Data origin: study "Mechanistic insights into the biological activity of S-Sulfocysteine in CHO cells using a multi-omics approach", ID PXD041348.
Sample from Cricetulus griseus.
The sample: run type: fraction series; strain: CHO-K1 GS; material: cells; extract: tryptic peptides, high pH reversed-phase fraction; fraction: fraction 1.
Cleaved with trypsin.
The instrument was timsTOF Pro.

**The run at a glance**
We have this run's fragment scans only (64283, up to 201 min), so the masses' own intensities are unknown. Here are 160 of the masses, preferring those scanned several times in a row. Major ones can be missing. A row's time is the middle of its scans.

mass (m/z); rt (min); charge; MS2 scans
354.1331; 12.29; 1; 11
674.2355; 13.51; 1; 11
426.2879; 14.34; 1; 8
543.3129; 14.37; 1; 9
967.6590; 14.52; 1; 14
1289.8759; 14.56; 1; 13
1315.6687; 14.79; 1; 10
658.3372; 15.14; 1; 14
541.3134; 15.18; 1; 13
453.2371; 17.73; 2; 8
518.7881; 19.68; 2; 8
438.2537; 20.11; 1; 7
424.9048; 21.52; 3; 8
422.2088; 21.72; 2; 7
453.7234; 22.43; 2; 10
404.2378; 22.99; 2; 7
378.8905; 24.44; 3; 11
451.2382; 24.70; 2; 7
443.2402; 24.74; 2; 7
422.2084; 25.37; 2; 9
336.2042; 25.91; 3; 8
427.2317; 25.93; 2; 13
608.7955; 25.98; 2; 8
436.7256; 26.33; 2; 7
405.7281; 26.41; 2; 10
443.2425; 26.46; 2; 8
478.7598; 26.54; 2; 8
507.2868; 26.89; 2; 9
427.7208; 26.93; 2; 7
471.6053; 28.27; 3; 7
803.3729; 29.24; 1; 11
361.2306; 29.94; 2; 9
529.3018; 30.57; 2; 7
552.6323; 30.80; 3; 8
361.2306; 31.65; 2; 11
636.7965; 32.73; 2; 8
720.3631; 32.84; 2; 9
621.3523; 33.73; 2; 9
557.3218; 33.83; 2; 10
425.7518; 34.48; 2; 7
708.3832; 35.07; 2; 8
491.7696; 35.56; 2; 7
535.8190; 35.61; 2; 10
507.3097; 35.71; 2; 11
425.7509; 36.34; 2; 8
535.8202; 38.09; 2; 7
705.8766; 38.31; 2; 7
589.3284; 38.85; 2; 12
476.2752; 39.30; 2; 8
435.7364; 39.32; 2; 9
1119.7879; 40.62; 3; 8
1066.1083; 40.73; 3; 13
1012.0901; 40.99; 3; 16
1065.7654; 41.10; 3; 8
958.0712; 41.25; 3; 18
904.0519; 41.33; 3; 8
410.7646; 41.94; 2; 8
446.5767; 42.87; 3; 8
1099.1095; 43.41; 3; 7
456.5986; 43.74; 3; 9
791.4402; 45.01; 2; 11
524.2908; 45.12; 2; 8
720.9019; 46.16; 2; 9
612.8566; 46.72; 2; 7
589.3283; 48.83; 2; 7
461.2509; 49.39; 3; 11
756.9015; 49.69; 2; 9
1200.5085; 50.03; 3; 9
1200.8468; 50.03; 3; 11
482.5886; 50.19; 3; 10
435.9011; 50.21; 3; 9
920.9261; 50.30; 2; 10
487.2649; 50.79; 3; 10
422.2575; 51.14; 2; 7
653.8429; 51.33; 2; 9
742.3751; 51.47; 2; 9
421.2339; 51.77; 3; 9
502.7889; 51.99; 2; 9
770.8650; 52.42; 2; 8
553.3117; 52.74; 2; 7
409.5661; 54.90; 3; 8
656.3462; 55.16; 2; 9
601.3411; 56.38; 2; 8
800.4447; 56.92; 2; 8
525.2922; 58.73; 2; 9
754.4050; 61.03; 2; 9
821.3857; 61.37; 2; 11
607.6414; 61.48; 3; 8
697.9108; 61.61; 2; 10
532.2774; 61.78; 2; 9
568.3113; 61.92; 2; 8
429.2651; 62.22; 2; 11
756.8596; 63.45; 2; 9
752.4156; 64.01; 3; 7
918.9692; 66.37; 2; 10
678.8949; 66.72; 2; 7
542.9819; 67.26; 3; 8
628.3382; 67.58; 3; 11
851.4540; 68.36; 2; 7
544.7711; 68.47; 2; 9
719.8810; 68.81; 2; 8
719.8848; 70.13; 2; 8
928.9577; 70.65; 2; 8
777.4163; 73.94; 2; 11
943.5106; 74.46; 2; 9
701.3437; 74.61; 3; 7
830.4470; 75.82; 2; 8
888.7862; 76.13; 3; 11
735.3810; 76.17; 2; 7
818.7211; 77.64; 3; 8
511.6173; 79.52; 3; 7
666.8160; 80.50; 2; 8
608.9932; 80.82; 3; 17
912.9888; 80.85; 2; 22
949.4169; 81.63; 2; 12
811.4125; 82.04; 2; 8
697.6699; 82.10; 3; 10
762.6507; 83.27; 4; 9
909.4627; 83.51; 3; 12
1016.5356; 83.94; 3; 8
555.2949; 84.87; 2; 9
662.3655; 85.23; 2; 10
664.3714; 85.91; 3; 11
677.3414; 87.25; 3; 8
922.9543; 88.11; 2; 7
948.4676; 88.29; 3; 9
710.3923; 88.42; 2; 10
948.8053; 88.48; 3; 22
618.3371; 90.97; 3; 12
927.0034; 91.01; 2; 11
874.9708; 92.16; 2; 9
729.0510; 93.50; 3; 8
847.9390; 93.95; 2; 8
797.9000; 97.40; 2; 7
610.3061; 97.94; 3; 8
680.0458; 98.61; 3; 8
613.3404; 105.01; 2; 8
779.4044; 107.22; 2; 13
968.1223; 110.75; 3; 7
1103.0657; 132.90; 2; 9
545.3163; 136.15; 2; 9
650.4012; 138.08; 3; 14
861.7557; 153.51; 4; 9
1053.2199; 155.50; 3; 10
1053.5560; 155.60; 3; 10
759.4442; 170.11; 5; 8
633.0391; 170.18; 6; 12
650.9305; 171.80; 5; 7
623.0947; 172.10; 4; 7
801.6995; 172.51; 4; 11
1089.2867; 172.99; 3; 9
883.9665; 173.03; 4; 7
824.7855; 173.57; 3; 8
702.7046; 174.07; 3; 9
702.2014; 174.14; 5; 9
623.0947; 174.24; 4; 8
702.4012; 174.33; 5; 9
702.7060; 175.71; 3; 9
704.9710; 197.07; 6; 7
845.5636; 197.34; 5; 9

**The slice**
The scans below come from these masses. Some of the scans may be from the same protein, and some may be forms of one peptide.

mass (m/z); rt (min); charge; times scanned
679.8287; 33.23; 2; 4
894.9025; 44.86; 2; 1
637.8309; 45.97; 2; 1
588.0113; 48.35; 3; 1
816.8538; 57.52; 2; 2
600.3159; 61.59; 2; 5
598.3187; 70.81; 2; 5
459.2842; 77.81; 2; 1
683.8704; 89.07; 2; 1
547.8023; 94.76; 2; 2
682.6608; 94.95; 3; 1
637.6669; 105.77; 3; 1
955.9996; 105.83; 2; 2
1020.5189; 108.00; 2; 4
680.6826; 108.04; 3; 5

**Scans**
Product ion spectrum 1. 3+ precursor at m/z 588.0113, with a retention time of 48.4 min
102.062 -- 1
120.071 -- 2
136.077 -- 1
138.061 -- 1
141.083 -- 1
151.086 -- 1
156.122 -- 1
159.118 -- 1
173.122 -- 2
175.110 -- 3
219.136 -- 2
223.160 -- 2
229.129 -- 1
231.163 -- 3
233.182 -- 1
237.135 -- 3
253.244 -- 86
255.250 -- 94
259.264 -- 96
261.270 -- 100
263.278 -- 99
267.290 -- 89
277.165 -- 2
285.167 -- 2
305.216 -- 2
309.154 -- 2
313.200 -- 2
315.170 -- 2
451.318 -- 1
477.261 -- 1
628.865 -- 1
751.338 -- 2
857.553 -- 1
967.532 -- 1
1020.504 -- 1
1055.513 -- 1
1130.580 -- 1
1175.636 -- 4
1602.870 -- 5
Peaks accounted for: none
Top hit: unidentified

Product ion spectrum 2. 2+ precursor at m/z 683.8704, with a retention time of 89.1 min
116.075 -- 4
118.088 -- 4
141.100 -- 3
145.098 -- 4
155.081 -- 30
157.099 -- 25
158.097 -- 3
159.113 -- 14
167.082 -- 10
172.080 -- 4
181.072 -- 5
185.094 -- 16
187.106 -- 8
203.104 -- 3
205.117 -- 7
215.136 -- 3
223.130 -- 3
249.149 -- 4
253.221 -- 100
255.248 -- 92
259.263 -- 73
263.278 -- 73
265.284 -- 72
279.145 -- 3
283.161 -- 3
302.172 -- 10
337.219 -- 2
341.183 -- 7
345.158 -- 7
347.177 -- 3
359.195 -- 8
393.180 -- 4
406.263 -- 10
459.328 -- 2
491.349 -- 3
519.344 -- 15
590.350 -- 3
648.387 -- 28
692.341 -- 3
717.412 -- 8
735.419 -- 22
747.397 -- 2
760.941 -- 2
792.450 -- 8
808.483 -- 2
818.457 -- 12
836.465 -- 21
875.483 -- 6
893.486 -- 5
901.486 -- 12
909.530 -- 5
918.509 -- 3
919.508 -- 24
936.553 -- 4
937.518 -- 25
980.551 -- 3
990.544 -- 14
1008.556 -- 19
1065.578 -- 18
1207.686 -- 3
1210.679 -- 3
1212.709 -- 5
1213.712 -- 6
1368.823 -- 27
Peaks accounted for: 118.088 (y1) | 187.106 (y2-H2O) | 205.117 (y2) | 302.172 (y3) | 341.183 (y4-H2O) | 359.195 (y4) | 406.263 (b1) | 491.349 (a2) | 519.344 (b2) | 648.387 (b3) | 717.412 (b4-H2O) | 735.419 (b4) | 818.457 (b5-H2O) | 836.465 (b5) | 919.508 (b6-H2O) | 937.518 (b6) | 990.544 (b7-H2O) | 1008.556 (b7) | 1065.578 (b8)
Top hit: (+304.21)-TLESTTAGPSV - 99%
Protein: Lysine--tRNA ligase (KARS1, P37879)

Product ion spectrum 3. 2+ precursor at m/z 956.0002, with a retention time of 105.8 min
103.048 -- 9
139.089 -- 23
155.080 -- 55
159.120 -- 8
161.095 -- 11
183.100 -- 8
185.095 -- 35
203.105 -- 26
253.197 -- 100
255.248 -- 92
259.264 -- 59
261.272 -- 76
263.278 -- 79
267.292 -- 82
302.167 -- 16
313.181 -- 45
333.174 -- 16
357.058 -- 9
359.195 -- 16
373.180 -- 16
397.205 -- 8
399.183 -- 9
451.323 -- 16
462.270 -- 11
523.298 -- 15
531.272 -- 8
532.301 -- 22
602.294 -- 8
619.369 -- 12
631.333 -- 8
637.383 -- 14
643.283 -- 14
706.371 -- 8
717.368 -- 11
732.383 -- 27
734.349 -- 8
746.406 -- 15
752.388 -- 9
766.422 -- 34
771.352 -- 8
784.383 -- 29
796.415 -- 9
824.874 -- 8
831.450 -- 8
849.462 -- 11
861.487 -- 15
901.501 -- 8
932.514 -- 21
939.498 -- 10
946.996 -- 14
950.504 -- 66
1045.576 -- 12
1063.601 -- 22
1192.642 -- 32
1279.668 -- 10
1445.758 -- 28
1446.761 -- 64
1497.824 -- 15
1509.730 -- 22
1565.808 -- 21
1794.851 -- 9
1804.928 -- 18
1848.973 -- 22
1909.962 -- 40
Against scan 2, the neutral mass is about 544.26 Da heavier. Shared peaks include scan 2's y3 and y4. Shifted by that mass: scan 2's b1 to 950.504 (b7 here), b2 to 1063.601 (b8 here), b3 to 1192.642 (b9 here), b4 to 1279.668 (b10 here).
Peaks accounted for: 302.167 (y3) | 359.195 (y4) | 531.272 (y6) | 619.369 (b4) | 831.450 (b6-H2O) | 849.462 (b6) | 932.514 (b7-H2O) | 946.996 (p-H2O++) | 950.504 (b7) | 1045.576 (b8-H2O) | 1063.601 (b8) | 1192.642 (b9) | 1279.668 (b10)
Top hit: (+304.21)-TAAATETLESTTAGPSV - 99%
Protein: Lysine--tRNA ligase (KARS1, P37879)

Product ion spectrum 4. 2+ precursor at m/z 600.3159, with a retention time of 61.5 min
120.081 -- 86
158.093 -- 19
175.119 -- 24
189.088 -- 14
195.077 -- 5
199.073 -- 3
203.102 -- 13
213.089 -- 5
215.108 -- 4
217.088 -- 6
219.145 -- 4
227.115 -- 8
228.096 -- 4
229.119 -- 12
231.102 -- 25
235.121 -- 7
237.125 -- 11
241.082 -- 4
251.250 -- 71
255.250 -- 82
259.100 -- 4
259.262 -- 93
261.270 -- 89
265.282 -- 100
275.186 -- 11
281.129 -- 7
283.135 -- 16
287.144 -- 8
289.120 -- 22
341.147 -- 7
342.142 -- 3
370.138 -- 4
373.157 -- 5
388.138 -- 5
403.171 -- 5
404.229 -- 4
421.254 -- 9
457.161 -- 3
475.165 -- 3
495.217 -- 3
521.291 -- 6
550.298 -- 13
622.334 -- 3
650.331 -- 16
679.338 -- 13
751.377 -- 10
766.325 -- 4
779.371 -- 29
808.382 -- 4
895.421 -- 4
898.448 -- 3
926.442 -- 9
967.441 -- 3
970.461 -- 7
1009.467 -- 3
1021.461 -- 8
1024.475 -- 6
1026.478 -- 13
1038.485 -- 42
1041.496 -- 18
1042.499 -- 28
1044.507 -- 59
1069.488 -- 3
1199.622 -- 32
Peaks accounted for: 120.081 (immonium F) | 158.093 (y1-NH3) | 175.119 (y1) | 388.138 (int EEE) | 404.229 (y3-NH3) | 421.254 (y3) | 521.291 (b2) | 550.298 (y4) | 622.334 (a3) | 650.331 (b3) | 679.338 (y5) | 751.377 (a4) | 779.371 (b4) | 808.382 (y6) | 898.448 (a5) | 926.442 (b5) | 1199.622 (p)
Top hit: (+304.21)-SEEEFVR - 99%
Protein: Lysine--tRNA ligase (KARS1, P37879)

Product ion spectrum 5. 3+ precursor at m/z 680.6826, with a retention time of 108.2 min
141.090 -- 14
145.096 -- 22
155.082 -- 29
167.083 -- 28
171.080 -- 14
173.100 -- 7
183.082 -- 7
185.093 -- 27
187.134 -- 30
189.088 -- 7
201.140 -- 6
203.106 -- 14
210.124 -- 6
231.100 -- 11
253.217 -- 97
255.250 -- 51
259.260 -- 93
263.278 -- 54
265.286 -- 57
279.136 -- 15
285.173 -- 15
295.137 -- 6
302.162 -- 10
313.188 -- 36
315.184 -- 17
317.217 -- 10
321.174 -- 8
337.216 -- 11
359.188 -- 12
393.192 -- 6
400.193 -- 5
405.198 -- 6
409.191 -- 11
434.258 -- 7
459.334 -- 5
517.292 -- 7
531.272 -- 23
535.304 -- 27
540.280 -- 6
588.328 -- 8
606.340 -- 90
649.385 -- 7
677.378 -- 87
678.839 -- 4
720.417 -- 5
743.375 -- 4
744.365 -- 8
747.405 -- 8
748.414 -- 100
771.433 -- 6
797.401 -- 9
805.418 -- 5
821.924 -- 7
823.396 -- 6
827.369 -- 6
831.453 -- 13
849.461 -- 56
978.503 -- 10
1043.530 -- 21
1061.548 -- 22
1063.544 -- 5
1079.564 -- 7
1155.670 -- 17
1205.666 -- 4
Compared with scan 3, this peptide measures about 129.04 Da heavier. The peaks in common include scan 3's y4 and y6. Shifted by that mass: scan 3's b4 to 748.414 (b5 here), b6 to 978.503 (b7 here).
Peaks accounted for: 359.188 (y4) | 434.258 (b1) | 517.292 (b2-H2O) | 531.272 (y6) | 535.304 (b2) | 588.328 (b3-H2O) | 606.340 (b3) | 649.385 (a4) | 677.378 (b4) | 720.417 (a5) | 748.414 (b5) | 831.453 (b6-H2O) | 849.461 (b6) | 978.503 (b7) | 1061.548 (b8-H2O)
Top hit: (+304.21)-ETAAATETLESTTAGPSV - 99%
Protein: Lysine--tRNA ligase (KARS1, P37879)

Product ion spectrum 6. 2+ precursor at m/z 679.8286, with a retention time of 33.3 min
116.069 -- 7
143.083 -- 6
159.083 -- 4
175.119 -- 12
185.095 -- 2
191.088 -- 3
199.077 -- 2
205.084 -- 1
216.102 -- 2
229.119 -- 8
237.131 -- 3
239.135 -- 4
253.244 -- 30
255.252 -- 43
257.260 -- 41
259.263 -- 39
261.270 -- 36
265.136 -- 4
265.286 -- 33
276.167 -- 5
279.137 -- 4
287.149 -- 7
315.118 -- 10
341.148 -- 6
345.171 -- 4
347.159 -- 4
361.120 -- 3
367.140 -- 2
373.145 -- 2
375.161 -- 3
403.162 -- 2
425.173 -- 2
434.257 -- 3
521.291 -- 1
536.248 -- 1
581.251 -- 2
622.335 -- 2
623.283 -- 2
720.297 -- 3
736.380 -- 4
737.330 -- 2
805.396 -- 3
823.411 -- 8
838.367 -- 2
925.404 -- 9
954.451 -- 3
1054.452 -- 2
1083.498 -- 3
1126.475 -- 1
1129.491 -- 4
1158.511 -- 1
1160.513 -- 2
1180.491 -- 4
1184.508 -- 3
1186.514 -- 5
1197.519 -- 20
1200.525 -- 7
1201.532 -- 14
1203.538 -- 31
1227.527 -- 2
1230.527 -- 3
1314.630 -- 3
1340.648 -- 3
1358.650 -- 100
Peaks accounted for: 175.119 (y1) | 276.167 (y2) | 434.257 (b1) | 521.291 (b2) | 536.248 (y4) | 622.335 (b3) | 623.283 (y5) | 720.297 (y6-NH3) | 736.380 (b4) | 737.330 (y6) | 805.396 (b5-H2O) | 823.411 (b5) | 838.367 (y7) | 925.404 (y8) | 954.451 (b6) | 1083.498 (b7) | 1358.650 (p)
Top hit: (+304.21)-ESTNSMETR - 90%
Protein: Prefoldin subunit 3 (I79_014862, G3HV83)

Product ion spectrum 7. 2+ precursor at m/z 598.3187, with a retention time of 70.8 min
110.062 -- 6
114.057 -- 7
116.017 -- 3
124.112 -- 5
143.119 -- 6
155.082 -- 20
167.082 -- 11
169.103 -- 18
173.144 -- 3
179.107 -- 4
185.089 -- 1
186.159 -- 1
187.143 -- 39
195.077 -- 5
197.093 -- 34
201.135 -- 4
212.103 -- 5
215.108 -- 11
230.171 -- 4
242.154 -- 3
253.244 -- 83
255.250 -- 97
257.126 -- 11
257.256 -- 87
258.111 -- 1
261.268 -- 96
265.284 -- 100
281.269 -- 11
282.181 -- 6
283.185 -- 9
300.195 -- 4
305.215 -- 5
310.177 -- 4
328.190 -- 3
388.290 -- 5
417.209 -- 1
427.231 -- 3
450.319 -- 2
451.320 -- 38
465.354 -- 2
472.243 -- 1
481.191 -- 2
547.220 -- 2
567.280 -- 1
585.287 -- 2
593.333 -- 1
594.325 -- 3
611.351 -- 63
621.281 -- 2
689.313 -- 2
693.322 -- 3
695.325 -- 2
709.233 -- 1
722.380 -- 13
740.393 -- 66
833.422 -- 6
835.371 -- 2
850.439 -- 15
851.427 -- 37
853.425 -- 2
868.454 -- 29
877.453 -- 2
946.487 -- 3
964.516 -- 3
Peaks accounted for: 114.057 (b1) | 197.093 (b2-H2O) | 300.195 (a3) | 305.215 (intact tag) | 310.177 (b3-H2O) | 328.190 (b3) | 451.320 (y1) | 472.243 (int TLQE) | 567.280 (b5-H2O) | 585.287 (b5) | 594.325 (y2-NH3) | 611.351 (y2) | 722.380 (y3-H2O) | 740.393 (y3) | 850.439 (y4-H2O) | 851.427 (y4-NH3) | 868.454 (y4) | 964.516 (y5-NH3)
Top hit: (+42.01)-ATLQEC(+57.02)K(+304.21) - 99%
Protein: Lysine--tRNA ligase (KARS1, P37879)

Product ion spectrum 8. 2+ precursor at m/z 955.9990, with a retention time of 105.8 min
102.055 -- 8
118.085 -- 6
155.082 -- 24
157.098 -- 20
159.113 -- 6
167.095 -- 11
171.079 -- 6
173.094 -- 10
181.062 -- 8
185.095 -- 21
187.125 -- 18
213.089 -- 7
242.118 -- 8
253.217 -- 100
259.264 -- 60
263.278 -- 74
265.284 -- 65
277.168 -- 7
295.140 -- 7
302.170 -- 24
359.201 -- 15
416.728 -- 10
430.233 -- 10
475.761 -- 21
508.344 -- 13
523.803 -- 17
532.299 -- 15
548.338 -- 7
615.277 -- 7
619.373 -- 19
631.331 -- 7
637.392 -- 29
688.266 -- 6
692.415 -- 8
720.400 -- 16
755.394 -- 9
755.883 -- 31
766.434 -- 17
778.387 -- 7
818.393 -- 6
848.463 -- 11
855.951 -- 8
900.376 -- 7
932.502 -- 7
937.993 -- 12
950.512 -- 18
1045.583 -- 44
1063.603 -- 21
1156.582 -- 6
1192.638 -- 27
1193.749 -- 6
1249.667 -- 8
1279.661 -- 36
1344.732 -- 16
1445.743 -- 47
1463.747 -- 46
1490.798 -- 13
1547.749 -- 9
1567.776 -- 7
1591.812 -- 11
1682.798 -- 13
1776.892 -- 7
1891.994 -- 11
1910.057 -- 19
Same precursor as scan 3 and at about the same time. The peaks in common include that scan's b4, b7, b8, b9, b10 and y3.
Peaks accounted for: 102.055 (immonium E) | 118.085 (y1) | 302.170 (y3) | 430.233 (y5) | 548.338 (b3) | 619.373 (b4) | 932.502 (b7-H2O) | 950.512 (b7) | 1045.583 (b8-H2O) | 1063.603 (b8) | 1192.638 (b9) | 1279.661 (b10) | 1463.747 (b12-H2O) | 1591.812 (b14-H2O)
Top hit: (+304.21)-TAAATETLESTTAGPSV - 99%
Protein: Lysine--tRNA ligase (KARS1, P37879)

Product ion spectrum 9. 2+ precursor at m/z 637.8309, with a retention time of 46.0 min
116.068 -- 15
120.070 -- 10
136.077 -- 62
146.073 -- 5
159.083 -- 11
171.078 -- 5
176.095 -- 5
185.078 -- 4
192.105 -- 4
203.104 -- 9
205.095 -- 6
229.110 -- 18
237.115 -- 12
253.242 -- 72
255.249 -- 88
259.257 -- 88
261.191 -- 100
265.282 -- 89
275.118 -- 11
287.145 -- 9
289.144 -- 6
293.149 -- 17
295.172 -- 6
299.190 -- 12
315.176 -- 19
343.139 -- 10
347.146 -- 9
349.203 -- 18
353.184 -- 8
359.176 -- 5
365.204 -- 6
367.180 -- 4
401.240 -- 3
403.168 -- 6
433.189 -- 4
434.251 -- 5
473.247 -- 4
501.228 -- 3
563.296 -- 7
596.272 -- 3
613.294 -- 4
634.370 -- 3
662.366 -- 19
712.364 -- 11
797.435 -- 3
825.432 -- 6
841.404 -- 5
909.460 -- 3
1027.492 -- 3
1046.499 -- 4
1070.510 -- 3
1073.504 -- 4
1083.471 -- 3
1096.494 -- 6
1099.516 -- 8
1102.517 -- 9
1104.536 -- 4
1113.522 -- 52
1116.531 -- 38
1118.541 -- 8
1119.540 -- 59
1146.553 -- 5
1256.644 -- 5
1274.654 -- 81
Peaks accounted for: 136.077 (immonium Y) | 434.251 (b1) | 563.296 (b2) | 596.272 (y5-NH3) | 613.294 (y5) | 634.370 (a3) | 662.366 (b3) | 712.364 (y6) | 797.435 (a4) | 825.432 (b4) | 841.404 (y7) | 1274.654 (p)
Top hit: (+304.21)-EEVYTSSR - 50%
Protein: Fatty-acid amide hydrolase 1 (Faah, G3GYM8), if the peptide is right

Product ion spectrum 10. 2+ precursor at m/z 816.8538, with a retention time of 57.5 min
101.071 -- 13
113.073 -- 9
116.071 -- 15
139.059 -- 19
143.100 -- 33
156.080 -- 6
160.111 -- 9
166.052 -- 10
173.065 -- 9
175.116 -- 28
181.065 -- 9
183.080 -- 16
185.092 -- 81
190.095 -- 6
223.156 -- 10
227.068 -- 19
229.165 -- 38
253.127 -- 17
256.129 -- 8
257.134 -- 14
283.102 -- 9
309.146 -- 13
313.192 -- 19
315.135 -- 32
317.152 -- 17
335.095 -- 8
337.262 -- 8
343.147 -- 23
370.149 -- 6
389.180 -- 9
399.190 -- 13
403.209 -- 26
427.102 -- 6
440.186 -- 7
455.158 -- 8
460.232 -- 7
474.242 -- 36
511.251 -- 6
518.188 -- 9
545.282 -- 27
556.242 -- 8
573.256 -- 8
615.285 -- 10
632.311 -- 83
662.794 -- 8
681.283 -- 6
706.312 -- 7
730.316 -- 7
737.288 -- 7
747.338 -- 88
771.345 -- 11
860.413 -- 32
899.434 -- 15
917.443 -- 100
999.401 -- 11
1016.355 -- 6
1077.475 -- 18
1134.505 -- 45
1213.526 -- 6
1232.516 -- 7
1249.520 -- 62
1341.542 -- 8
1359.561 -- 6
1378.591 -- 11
Peaks accounted for: 101.071 (immonium Q) | 175.116 (y1) | 185.092 (b2) | 256.129 (b3) | 403.209 (y4) | 474.242 (y5) | 545.282 (y6) | 556.242 (b6) | 615.285 (y7-NH3) | 632.311 (y7) | 730.316 (y8-NH3) | 747.338 (y8) | 899.434 (y10-H2O) | 917.443 (y10) | 1077.475 (y11) | 1134.505 (y12) | 1249.520 (y13) | 1359.561 (y14-H2O)
Top hit: (+42.01)-AAAQDGC(+57.02)GLDSAAGNGR - 99%
Protein: Prefoldin subunit 3 (I79_014862, G3HV83)

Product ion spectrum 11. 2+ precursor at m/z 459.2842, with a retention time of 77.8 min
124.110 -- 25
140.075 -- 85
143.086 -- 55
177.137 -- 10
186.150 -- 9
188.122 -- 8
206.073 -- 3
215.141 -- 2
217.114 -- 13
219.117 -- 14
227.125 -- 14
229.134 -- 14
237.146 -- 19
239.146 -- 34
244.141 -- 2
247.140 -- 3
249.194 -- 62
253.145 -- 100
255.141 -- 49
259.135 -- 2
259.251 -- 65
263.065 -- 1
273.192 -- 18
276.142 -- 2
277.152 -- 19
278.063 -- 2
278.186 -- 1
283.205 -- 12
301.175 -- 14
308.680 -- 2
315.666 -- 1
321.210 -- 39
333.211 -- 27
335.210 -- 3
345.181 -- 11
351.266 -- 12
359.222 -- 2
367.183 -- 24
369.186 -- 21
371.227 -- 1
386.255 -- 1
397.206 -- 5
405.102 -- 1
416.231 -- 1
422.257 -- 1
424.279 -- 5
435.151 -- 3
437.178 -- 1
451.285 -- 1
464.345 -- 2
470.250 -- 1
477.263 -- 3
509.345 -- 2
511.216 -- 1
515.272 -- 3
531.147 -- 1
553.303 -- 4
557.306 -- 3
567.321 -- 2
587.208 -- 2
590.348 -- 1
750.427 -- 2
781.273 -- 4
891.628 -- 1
Peaks accounted for: none
Top hit: none found

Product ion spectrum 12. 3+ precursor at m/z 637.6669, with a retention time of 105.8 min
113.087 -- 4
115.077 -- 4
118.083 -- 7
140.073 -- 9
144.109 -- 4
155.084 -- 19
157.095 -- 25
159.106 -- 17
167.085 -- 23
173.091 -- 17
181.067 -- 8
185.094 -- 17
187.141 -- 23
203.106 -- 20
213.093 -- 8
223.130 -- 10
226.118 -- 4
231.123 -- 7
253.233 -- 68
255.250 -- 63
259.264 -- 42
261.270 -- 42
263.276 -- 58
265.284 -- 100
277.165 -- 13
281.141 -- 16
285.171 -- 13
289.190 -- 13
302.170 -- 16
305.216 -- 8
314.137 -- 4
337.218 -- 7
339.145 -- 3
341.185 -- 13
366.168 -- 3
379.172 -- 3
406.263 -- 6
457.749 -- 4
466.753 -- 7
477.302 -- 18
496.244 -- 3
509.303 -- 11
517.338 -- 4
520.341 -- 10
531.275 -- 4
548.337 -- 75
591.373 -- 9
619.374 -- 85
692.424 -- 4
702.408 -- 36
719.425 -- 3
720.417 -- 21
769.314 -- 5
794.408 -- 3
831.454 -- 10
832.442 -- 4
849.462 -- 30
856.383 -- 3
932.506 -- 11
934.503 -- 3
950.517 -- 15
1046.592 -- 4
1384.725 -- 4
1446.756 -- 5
The same neutral mass as scan 8, at another charge and at about the same time. Shared peaks include that scan's b3, b4, b7 and y3.
Peaks accounted for: 226.118 (int AGP) | 302.170 (y3) | 305.216 (intact tag) | 341.185 (y4-H2O) | 406.263 (b1) | 477.302 (b2) | 520.341 (a3) | 531.275 (y6) | 548.337 (b3) | 619.374 (b4) | 692.424 (a5) | 702.408 (b5-H2O) | 720.417 (b5) | 831.454 (b6-H2O) | 849.462 (b6) | 932.506 (b7-H2O) | 950.517 (b7)
Top hit: (+304.21)-TAAATETLESTTAGPSV - 99%
Protein: Lysine--tRNA ligase (KARS1, P37879)

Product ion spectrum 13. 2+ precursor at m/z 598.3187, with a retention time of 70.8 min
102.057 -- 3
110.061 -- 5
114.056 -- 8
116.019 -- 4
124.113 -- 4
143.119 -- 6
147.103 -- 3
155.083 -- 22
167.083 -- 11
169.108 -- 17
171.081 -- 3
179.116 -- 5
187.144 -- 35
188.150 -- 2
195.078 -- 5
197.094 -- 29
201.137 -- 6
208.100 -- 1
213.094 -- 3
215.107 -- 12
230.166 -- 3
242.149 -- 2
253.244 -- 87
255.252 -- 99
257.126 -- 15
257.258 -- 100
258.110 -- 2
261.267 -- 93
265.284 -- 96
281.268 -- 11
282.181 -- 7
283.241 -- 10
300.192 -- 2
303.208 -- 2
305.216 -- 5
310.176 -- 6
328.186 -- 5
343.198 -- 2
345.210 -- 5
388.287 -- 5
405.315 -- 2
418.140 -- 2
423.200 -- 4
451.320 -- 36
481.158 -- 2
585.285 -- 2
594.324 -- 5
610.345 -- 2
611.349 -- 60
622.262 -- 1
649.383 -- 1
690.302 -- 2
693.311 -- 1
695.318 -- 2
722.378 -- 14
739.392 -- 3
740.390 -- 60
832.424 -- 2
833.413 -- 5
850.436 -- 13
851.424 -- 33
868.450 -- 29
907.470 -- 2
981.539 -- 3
The same precursor as scan 7 and at about the same time. The peaks in common include scan 7's b1, b3, b5, y1, y2, y3 and y4.
Peaks accounted for: 114.056 (b1) | 197.094 (b2-H2O) | 300.192 (a3) | 305.216 (intact tag) | 310.176 (b3-H2O) | 328.186 (b3) | 343.198 (int TLQ) | 418.140 (int QEC(+57.02)) | 451.320 (y1) | 585.285 (b5) | 594.324 (y2-NH3) | 611.349 (y2) | 722.378 (y3-H2O) | 740.390 (y3) | 850.436 (y4-H2O) | 851.424 (y4-NH3) | 868.450 (y4) | 981.539 (y5)
Top hit: (+42.01)-ATLQEC(+57.02)K(+304.21) - 99%
Protein: Lysine--tRNA ligase (KARS1, P37879)

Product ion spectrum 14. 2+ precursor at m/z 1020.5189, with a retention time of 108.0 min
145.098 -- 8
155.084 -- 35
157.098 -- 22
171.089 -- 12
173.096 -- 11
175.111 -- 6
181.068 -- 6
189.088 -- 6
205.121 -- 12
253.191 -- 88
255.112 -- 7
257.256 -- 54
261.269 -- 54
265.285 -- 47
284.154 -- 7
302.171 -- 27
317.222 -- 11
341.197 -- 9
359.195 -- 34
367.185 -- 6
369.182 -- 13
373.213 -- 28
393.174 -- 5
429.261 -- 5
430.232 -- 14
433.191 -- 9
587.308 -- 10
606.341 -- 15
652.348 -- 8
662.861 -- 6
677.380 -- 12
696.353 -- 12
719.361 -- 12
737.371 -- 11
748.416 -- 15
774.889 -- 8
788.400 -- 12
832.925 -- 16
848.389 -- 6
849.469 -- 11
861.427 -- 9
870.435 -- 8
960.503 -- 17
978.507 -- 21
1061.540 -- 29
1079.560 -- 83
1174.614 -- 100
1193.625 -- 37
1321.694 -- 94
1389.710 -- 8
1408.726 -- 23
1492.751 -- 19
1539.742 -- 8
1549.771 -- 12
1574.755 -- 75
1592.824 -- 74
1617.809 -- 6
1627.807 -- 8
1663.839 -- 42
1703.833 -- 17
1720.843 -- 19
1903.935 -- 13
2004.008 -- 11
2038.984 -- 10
The same neutral mass as scan 5, in a different charge state and at about the same time. Shared peaks include scan 5's b3, b4, b5, b6, b7 and y4.
Peaks accounted for: 155.084 (int GP) | 189.088 (int ST) | 205.121 (y2) | 302.171 (y3) | 359.195 (y4) | 430.232 (y5) | 606.341 (b3) | 677.380 (b4) | 719.361 (y8) | 748.416 (b5) | 848.389 (y9) | 849.469 (b6) | 960.503 (b7-H2O) | 978.507 (b7) | 1061.540 (b8-H2O) | 1079.560 (b8) | 1174.614 (b9-H2O) | 1321.694 (b10) | 1408.726 (b11) | 1592.824 (b13-H2O) | 1663.839 (b14-H2O) | 1720.843 (b15-H2O)
Top hit: (+304.21)-ETAAATETLESTTAGPSV - 99%
Protein: Lysine--tRNA ligase (KARS1, P37879)

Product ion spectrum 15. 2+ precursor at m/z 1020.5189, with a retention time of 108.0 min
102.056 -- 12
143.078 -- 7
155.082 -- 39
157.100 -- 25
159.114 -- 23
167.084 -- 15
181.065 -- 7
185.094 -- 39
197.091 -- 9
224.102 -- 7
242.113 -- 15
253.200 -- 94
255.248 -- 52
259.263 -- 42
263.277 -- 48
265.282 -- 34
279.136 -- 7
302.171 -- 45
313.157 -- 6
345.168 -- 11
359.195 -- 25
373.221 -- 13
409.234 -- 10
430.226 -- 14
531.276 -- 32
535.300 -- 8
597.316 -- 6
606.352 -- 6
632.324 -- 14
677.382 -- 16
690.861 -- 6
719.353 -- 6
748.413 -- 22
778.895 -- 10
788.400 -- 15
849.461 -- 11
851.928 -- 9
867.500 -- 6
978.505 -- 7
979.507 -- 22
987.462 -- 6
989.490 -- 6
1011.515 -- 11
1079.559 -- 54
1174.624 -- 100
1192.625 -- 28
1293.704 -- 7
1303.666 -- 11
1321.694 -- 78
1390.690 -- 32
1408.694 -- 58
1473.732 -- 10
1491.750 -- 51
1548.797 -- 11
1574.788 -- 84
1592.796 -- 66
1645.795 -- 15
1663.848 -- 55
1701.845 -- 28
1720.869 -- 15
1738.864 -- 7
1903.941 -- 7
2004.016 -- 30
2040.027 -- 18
The same precursor as scan 14 and at about the same time. Shared peaks include scan 14's b6, b7, b8, b10, y3, y4, y5 and y8.
Peaks accounted for: 102.056 (immonium E) | 155.082 (int GP) | 224.102 (int GPS-H2O) | 242.113 (int GPS) | 302.171 (y3) | 359.195 (y4) | 430.226 (y5) | 531.276 (y6) | 535.300 (b2) | 606.352 (b3) | 632.324 (y7) | 677.382 (b4) | 719.353 (y8) | 748.413 (b5) | 849.461 (b6) | 978.505 (b7) | 1011.515 (p-H2O++) | 1079.559 (b8) | 1174.624 (b9-H2O) | 1192.625 (b9) | 1303.666 (b10-H2O) | 1321.694 (b10) | 1390.690 (b11-H2O) | 1408.694 (b11) | 1491.750 (b12-H2O) | 1592.796 (b13-H2O) | 1663.848 (b14-H2O) | 1720.869 (b15-H2O) | 1738.864 (b15) | 2040.027 (p)
Top hit: (+304.21)-ETAAATETLESTTAGPSV - 99%
Protein: Lysine--tRNA ligase (KARS1, P37879)

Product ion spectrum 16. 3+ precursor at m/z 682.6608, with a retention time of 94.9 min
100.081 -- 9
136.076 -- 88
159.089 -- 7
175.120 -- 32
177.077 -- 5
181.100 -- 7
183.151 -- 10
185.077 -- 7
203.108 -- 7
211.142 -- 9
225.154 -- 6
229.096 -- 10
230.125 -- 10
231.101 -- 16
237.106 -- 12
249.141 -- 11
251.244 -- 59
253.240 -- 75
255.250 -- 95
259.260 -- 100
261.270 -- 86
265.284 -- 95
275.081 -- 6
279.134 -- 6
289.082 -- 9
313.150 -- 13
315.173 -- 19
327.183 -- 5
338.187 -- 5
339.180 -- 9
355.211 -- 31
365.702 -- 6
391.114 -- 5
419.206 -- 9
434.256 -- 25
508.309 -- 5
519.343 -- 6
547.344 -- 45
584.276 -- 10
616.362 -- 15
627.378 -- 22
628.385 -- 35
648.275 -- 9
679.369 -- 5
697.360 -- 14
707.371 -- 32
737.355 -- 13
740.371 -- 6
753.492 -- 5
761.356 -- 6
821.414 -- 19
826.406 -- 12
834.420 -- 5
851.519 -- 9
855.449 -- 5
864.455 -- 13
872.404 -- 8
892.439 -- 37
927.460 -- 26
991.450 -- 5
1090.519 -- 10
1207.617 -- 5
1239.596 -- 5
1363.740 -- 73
Peaks accounted for: 136.076 (immonium Y) | 175.120 (y1) | 355.211 (y3-CH4SO) | 419.206 (y3) | 434.256 (b1) | 519.343 (a2) | 547.344 (b2) | 584.276 (y5-CH4SO) | 648.275 (y5) | 679.369 (a3) | 697.360 (y6-CH4SO) | 707.371 (b3) | 761.356 (y6) | 821.414 (b4) | 826.406 (y7-CH4SO) | 991.450 (y8) | 1090.519 (y9-CH4SO)
Top hit: (+304.21)-EIC(+57.02)NAYTELNDPM(+15.99)R - 99%
Protein: Lysine--tRNA ligase (KARS1, P37879)

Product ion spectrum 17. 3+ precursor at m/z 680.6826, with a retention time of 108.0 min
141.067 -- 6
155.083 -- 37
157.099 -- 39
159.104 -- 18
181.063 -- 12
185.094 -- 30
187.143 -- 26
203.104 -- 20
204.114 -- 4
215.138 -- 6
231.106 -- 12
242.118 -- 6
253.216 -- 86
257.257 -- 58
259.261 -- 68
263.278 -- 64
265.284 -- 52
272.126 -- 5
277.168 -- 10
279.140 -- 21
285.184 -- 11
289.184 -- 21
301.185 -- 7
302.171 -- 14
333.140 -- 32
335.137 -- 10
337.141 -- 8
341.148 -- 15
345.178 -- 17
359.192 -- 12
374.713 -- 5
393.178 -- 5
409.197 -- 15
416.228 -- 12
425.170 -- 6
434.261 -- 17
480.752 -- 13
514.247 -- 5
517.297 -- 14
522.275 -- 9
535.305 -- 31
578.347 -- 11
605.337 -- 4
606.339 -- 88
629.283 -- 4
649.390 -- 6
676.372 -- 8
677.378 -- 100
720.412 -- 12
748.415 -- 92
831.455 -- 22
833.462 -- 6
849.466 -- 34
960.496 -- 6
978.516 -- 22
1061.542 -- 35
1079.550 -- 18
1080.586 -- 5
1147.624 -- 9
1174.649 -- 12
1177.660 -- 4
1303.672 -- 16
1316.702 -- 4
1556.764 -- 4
Same precursor as scan 5 and at about the same time. Shared peaks include that scan's b1, b2, b3, b4, b5, b6, b7 and y4.
Peaks accounted for: 302.171 (y3) | 359.192 (y4) | 434.261 (b1) | 517.297 (b2-H2O) | 535.305 (b2) | 578.347 (a3) | 606.339 (b3) | 677.378 (b4) | 748.415 (b5) | 831.455 (b6-H2O) | 849.466 (b6) | 960.496 (b7-H2O) | 978.516 (b7) | 1061.542 (b8-H2O) | 1079.550 (b8) | 1303.672 (b10-H2O)
Top hit: (+304.21)-ETAAATETLESTTAGPSV - 99%
Protein: Lysine--tRNA ligase (KARS1, P37879)

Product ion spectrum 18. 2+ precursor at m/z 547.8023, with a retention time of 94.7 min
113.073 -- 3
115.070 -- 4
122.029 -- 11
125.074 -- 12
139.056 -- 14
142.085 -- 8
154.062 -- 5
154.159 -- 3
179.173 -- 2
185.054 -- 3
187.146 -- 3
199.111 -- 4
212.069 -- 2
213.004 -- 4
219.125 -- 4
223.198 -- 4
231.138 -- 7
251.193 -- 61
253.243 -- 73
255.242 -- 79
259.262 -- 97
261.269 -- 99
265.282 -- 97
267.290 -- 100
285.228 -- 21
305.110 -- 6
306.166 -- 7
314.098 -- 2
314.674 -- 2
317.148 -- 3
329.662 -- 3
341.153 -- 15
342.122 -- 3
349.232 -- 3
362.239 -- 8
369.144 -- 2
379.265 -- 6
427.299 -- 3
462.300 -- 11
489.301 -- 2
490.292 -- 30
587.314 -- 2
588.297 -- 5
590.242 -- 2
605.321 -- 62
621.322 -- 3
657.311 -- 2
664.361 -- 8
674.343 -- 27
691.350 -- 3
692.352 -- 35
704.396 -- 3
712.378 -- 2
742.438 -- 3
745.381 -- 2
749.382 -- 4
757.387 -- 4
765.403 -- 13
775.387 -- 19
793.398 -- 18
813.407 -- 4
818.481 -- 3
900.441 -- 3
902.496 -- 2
Peaks accounted for: 362.239 (b1) | 462.300 (a2) | 490.292 (b2) | 587.314 (b3-H2O) | 588.297 (b3-NH3) | 605.321 (b3) | 664.361 (a4) | 674.343 (b4-H2O) | 692.352 (b4) | 765.403 (a5) | 775.387 (b5-H2O) | 793.398 (b5)
Top hit: (+304.21)-GQDSTLGL - 90%
Protein: Fatty-acid amide hydrolase 1 (Faah, G3GYM8)

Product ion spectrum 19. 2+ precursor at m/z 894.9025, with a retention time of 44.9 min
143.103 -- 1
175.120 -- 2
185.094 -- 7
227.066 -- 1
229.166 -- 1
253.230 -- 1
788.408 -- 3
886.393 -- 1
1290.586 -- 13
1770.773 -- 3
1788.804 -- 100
Against scan 10, this peptide measures about 156.10 Da heavier. Recurring here: that scan's b2 and y1. Moved by the same mass: scan 10's y7 to 788.408 (y8 here), y12 to 1290.586 (y13 here).
Peaks accounted for: 175.120 (y1) | 185.094 (b2) | 788.408 (y8) | 886.393 (p-NH3++) | 1290.586 (y13) | 1788.804 (p)
Top hit: (+42.01)-AAAQDGC(+57.02)GLDSAAGNGRR - 60%
Protein: Prefoldin subunit 3 (I79_014862, G3HV83), if the peptide is right

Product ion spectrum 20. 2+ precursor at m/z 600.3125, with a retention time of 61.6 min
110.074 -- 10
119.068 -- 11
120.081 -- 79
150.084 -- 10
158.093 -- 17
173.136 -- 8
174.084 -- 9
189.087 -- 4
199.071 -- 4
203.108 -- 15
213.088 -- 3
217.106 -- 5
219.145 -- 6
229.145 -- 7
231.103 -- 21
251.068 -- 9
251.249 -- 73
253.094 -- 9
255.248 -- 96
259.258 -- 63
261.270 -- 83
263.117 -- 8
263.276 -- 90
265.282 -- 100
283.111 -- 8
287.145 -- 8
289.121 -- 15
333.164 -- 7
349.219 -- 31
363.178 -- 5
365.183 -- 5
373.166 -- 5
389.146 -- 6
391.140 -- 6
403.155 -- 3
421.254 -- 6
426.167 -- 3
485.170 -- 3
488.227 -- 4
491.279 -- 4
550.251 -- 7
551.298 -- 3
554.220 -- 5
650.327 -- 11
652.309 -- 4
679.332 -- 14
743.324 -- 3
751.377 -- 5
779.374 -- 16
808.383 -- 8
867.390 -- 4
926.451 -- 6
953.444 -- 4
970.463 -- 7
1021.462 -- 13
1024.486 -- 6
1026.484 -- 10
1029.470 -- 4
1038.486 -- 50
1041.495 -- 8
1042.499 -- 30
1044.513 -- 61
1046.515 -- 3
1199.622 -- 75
Same precursor as scan 4 and at about the same time. Recurring here: that scan's b3, b4, b5, y3, y5 and y6.
Peaks accounted for: 120.081 (immonium F) | 158.093 (y1-NH3) | 421.254 (y3) | 650.327 (b3) | 679.332 (y5) | 751.377 (a4) | 779.374 (b4) | 808.383 (y6) | 926.451 (b5) | 1199.622 (p)
Top hit: (+304.21)-SEEEFVR - 90%
Protein: Lysine--tRNA ligase (KARS1, P37879)

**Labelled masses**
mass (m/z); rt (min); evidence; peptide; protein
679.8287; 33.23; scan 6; (+304.21)-ESTNSMETR; Prefoldin subunit 3 (G3HV83)
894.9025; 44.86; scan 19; (+42.01)-AAAQDGC(+57.02)GLDSAAGNGRR (uncertain); Prefoldin subunit 3 (G3HV83), if the peptide is right
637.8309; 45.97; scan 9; (+304.21)-EEVYTSSR (only a guess); Faah, if the peptide is right
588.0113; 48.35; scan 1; unlabelled; -
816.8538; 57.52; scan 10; (+42.01)-AAAQDGC(+57.02)GLDSAAGNGR; Prefoldin subunit 3 (G3HV83)
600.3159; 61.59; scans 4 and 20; (+304.21)-SEEEFVR; KARS1
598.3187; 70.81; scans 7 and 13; (+42.01)-ATLQEC(+57.02)K(+304.21); KARS1
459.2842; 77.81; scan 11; unlabelled; -
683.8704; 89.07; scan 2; (+304.21)-TLESTTAGPSV; KARS1
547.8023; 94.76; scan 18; (+304.21)-GQDSTLGL; Faah
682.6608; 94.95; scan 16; (+304.21)-EIC(+57.02)NAYTELNDPM(+15.99)R; KARS1
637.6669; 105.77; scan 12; (+304.21)-TAAATETLESTTAGPSV; KARS1
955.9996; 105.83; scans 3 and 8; (+304.21)-TAAATETLESTTAGPSV; KARS1
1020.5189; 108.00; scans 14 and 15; (+304.21)-ETAAATETLESTTAGPSV; KARS1
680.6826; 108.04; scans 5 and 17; (+304.21)-ETAAATETLESTTAGPSV; KARS1

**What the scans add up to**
- Scans 2, 3, 4, 5, 7, 8, 12, 13, 14, 15, 16, 17 and 20: 6 peptides of Lysine--tRNA ligase (KARS1, P37879). These scans cover residues 2-8, 165-171, 494-507 and 580-597 of its 597 residues.
- Scans 6 and 10: 2 peptides of Prefoldin subunit 3 (I79_014862, G3HV83). These scans cover residues 2-18 and 95-103 of its 292 residues. Scan 19 may belong here too.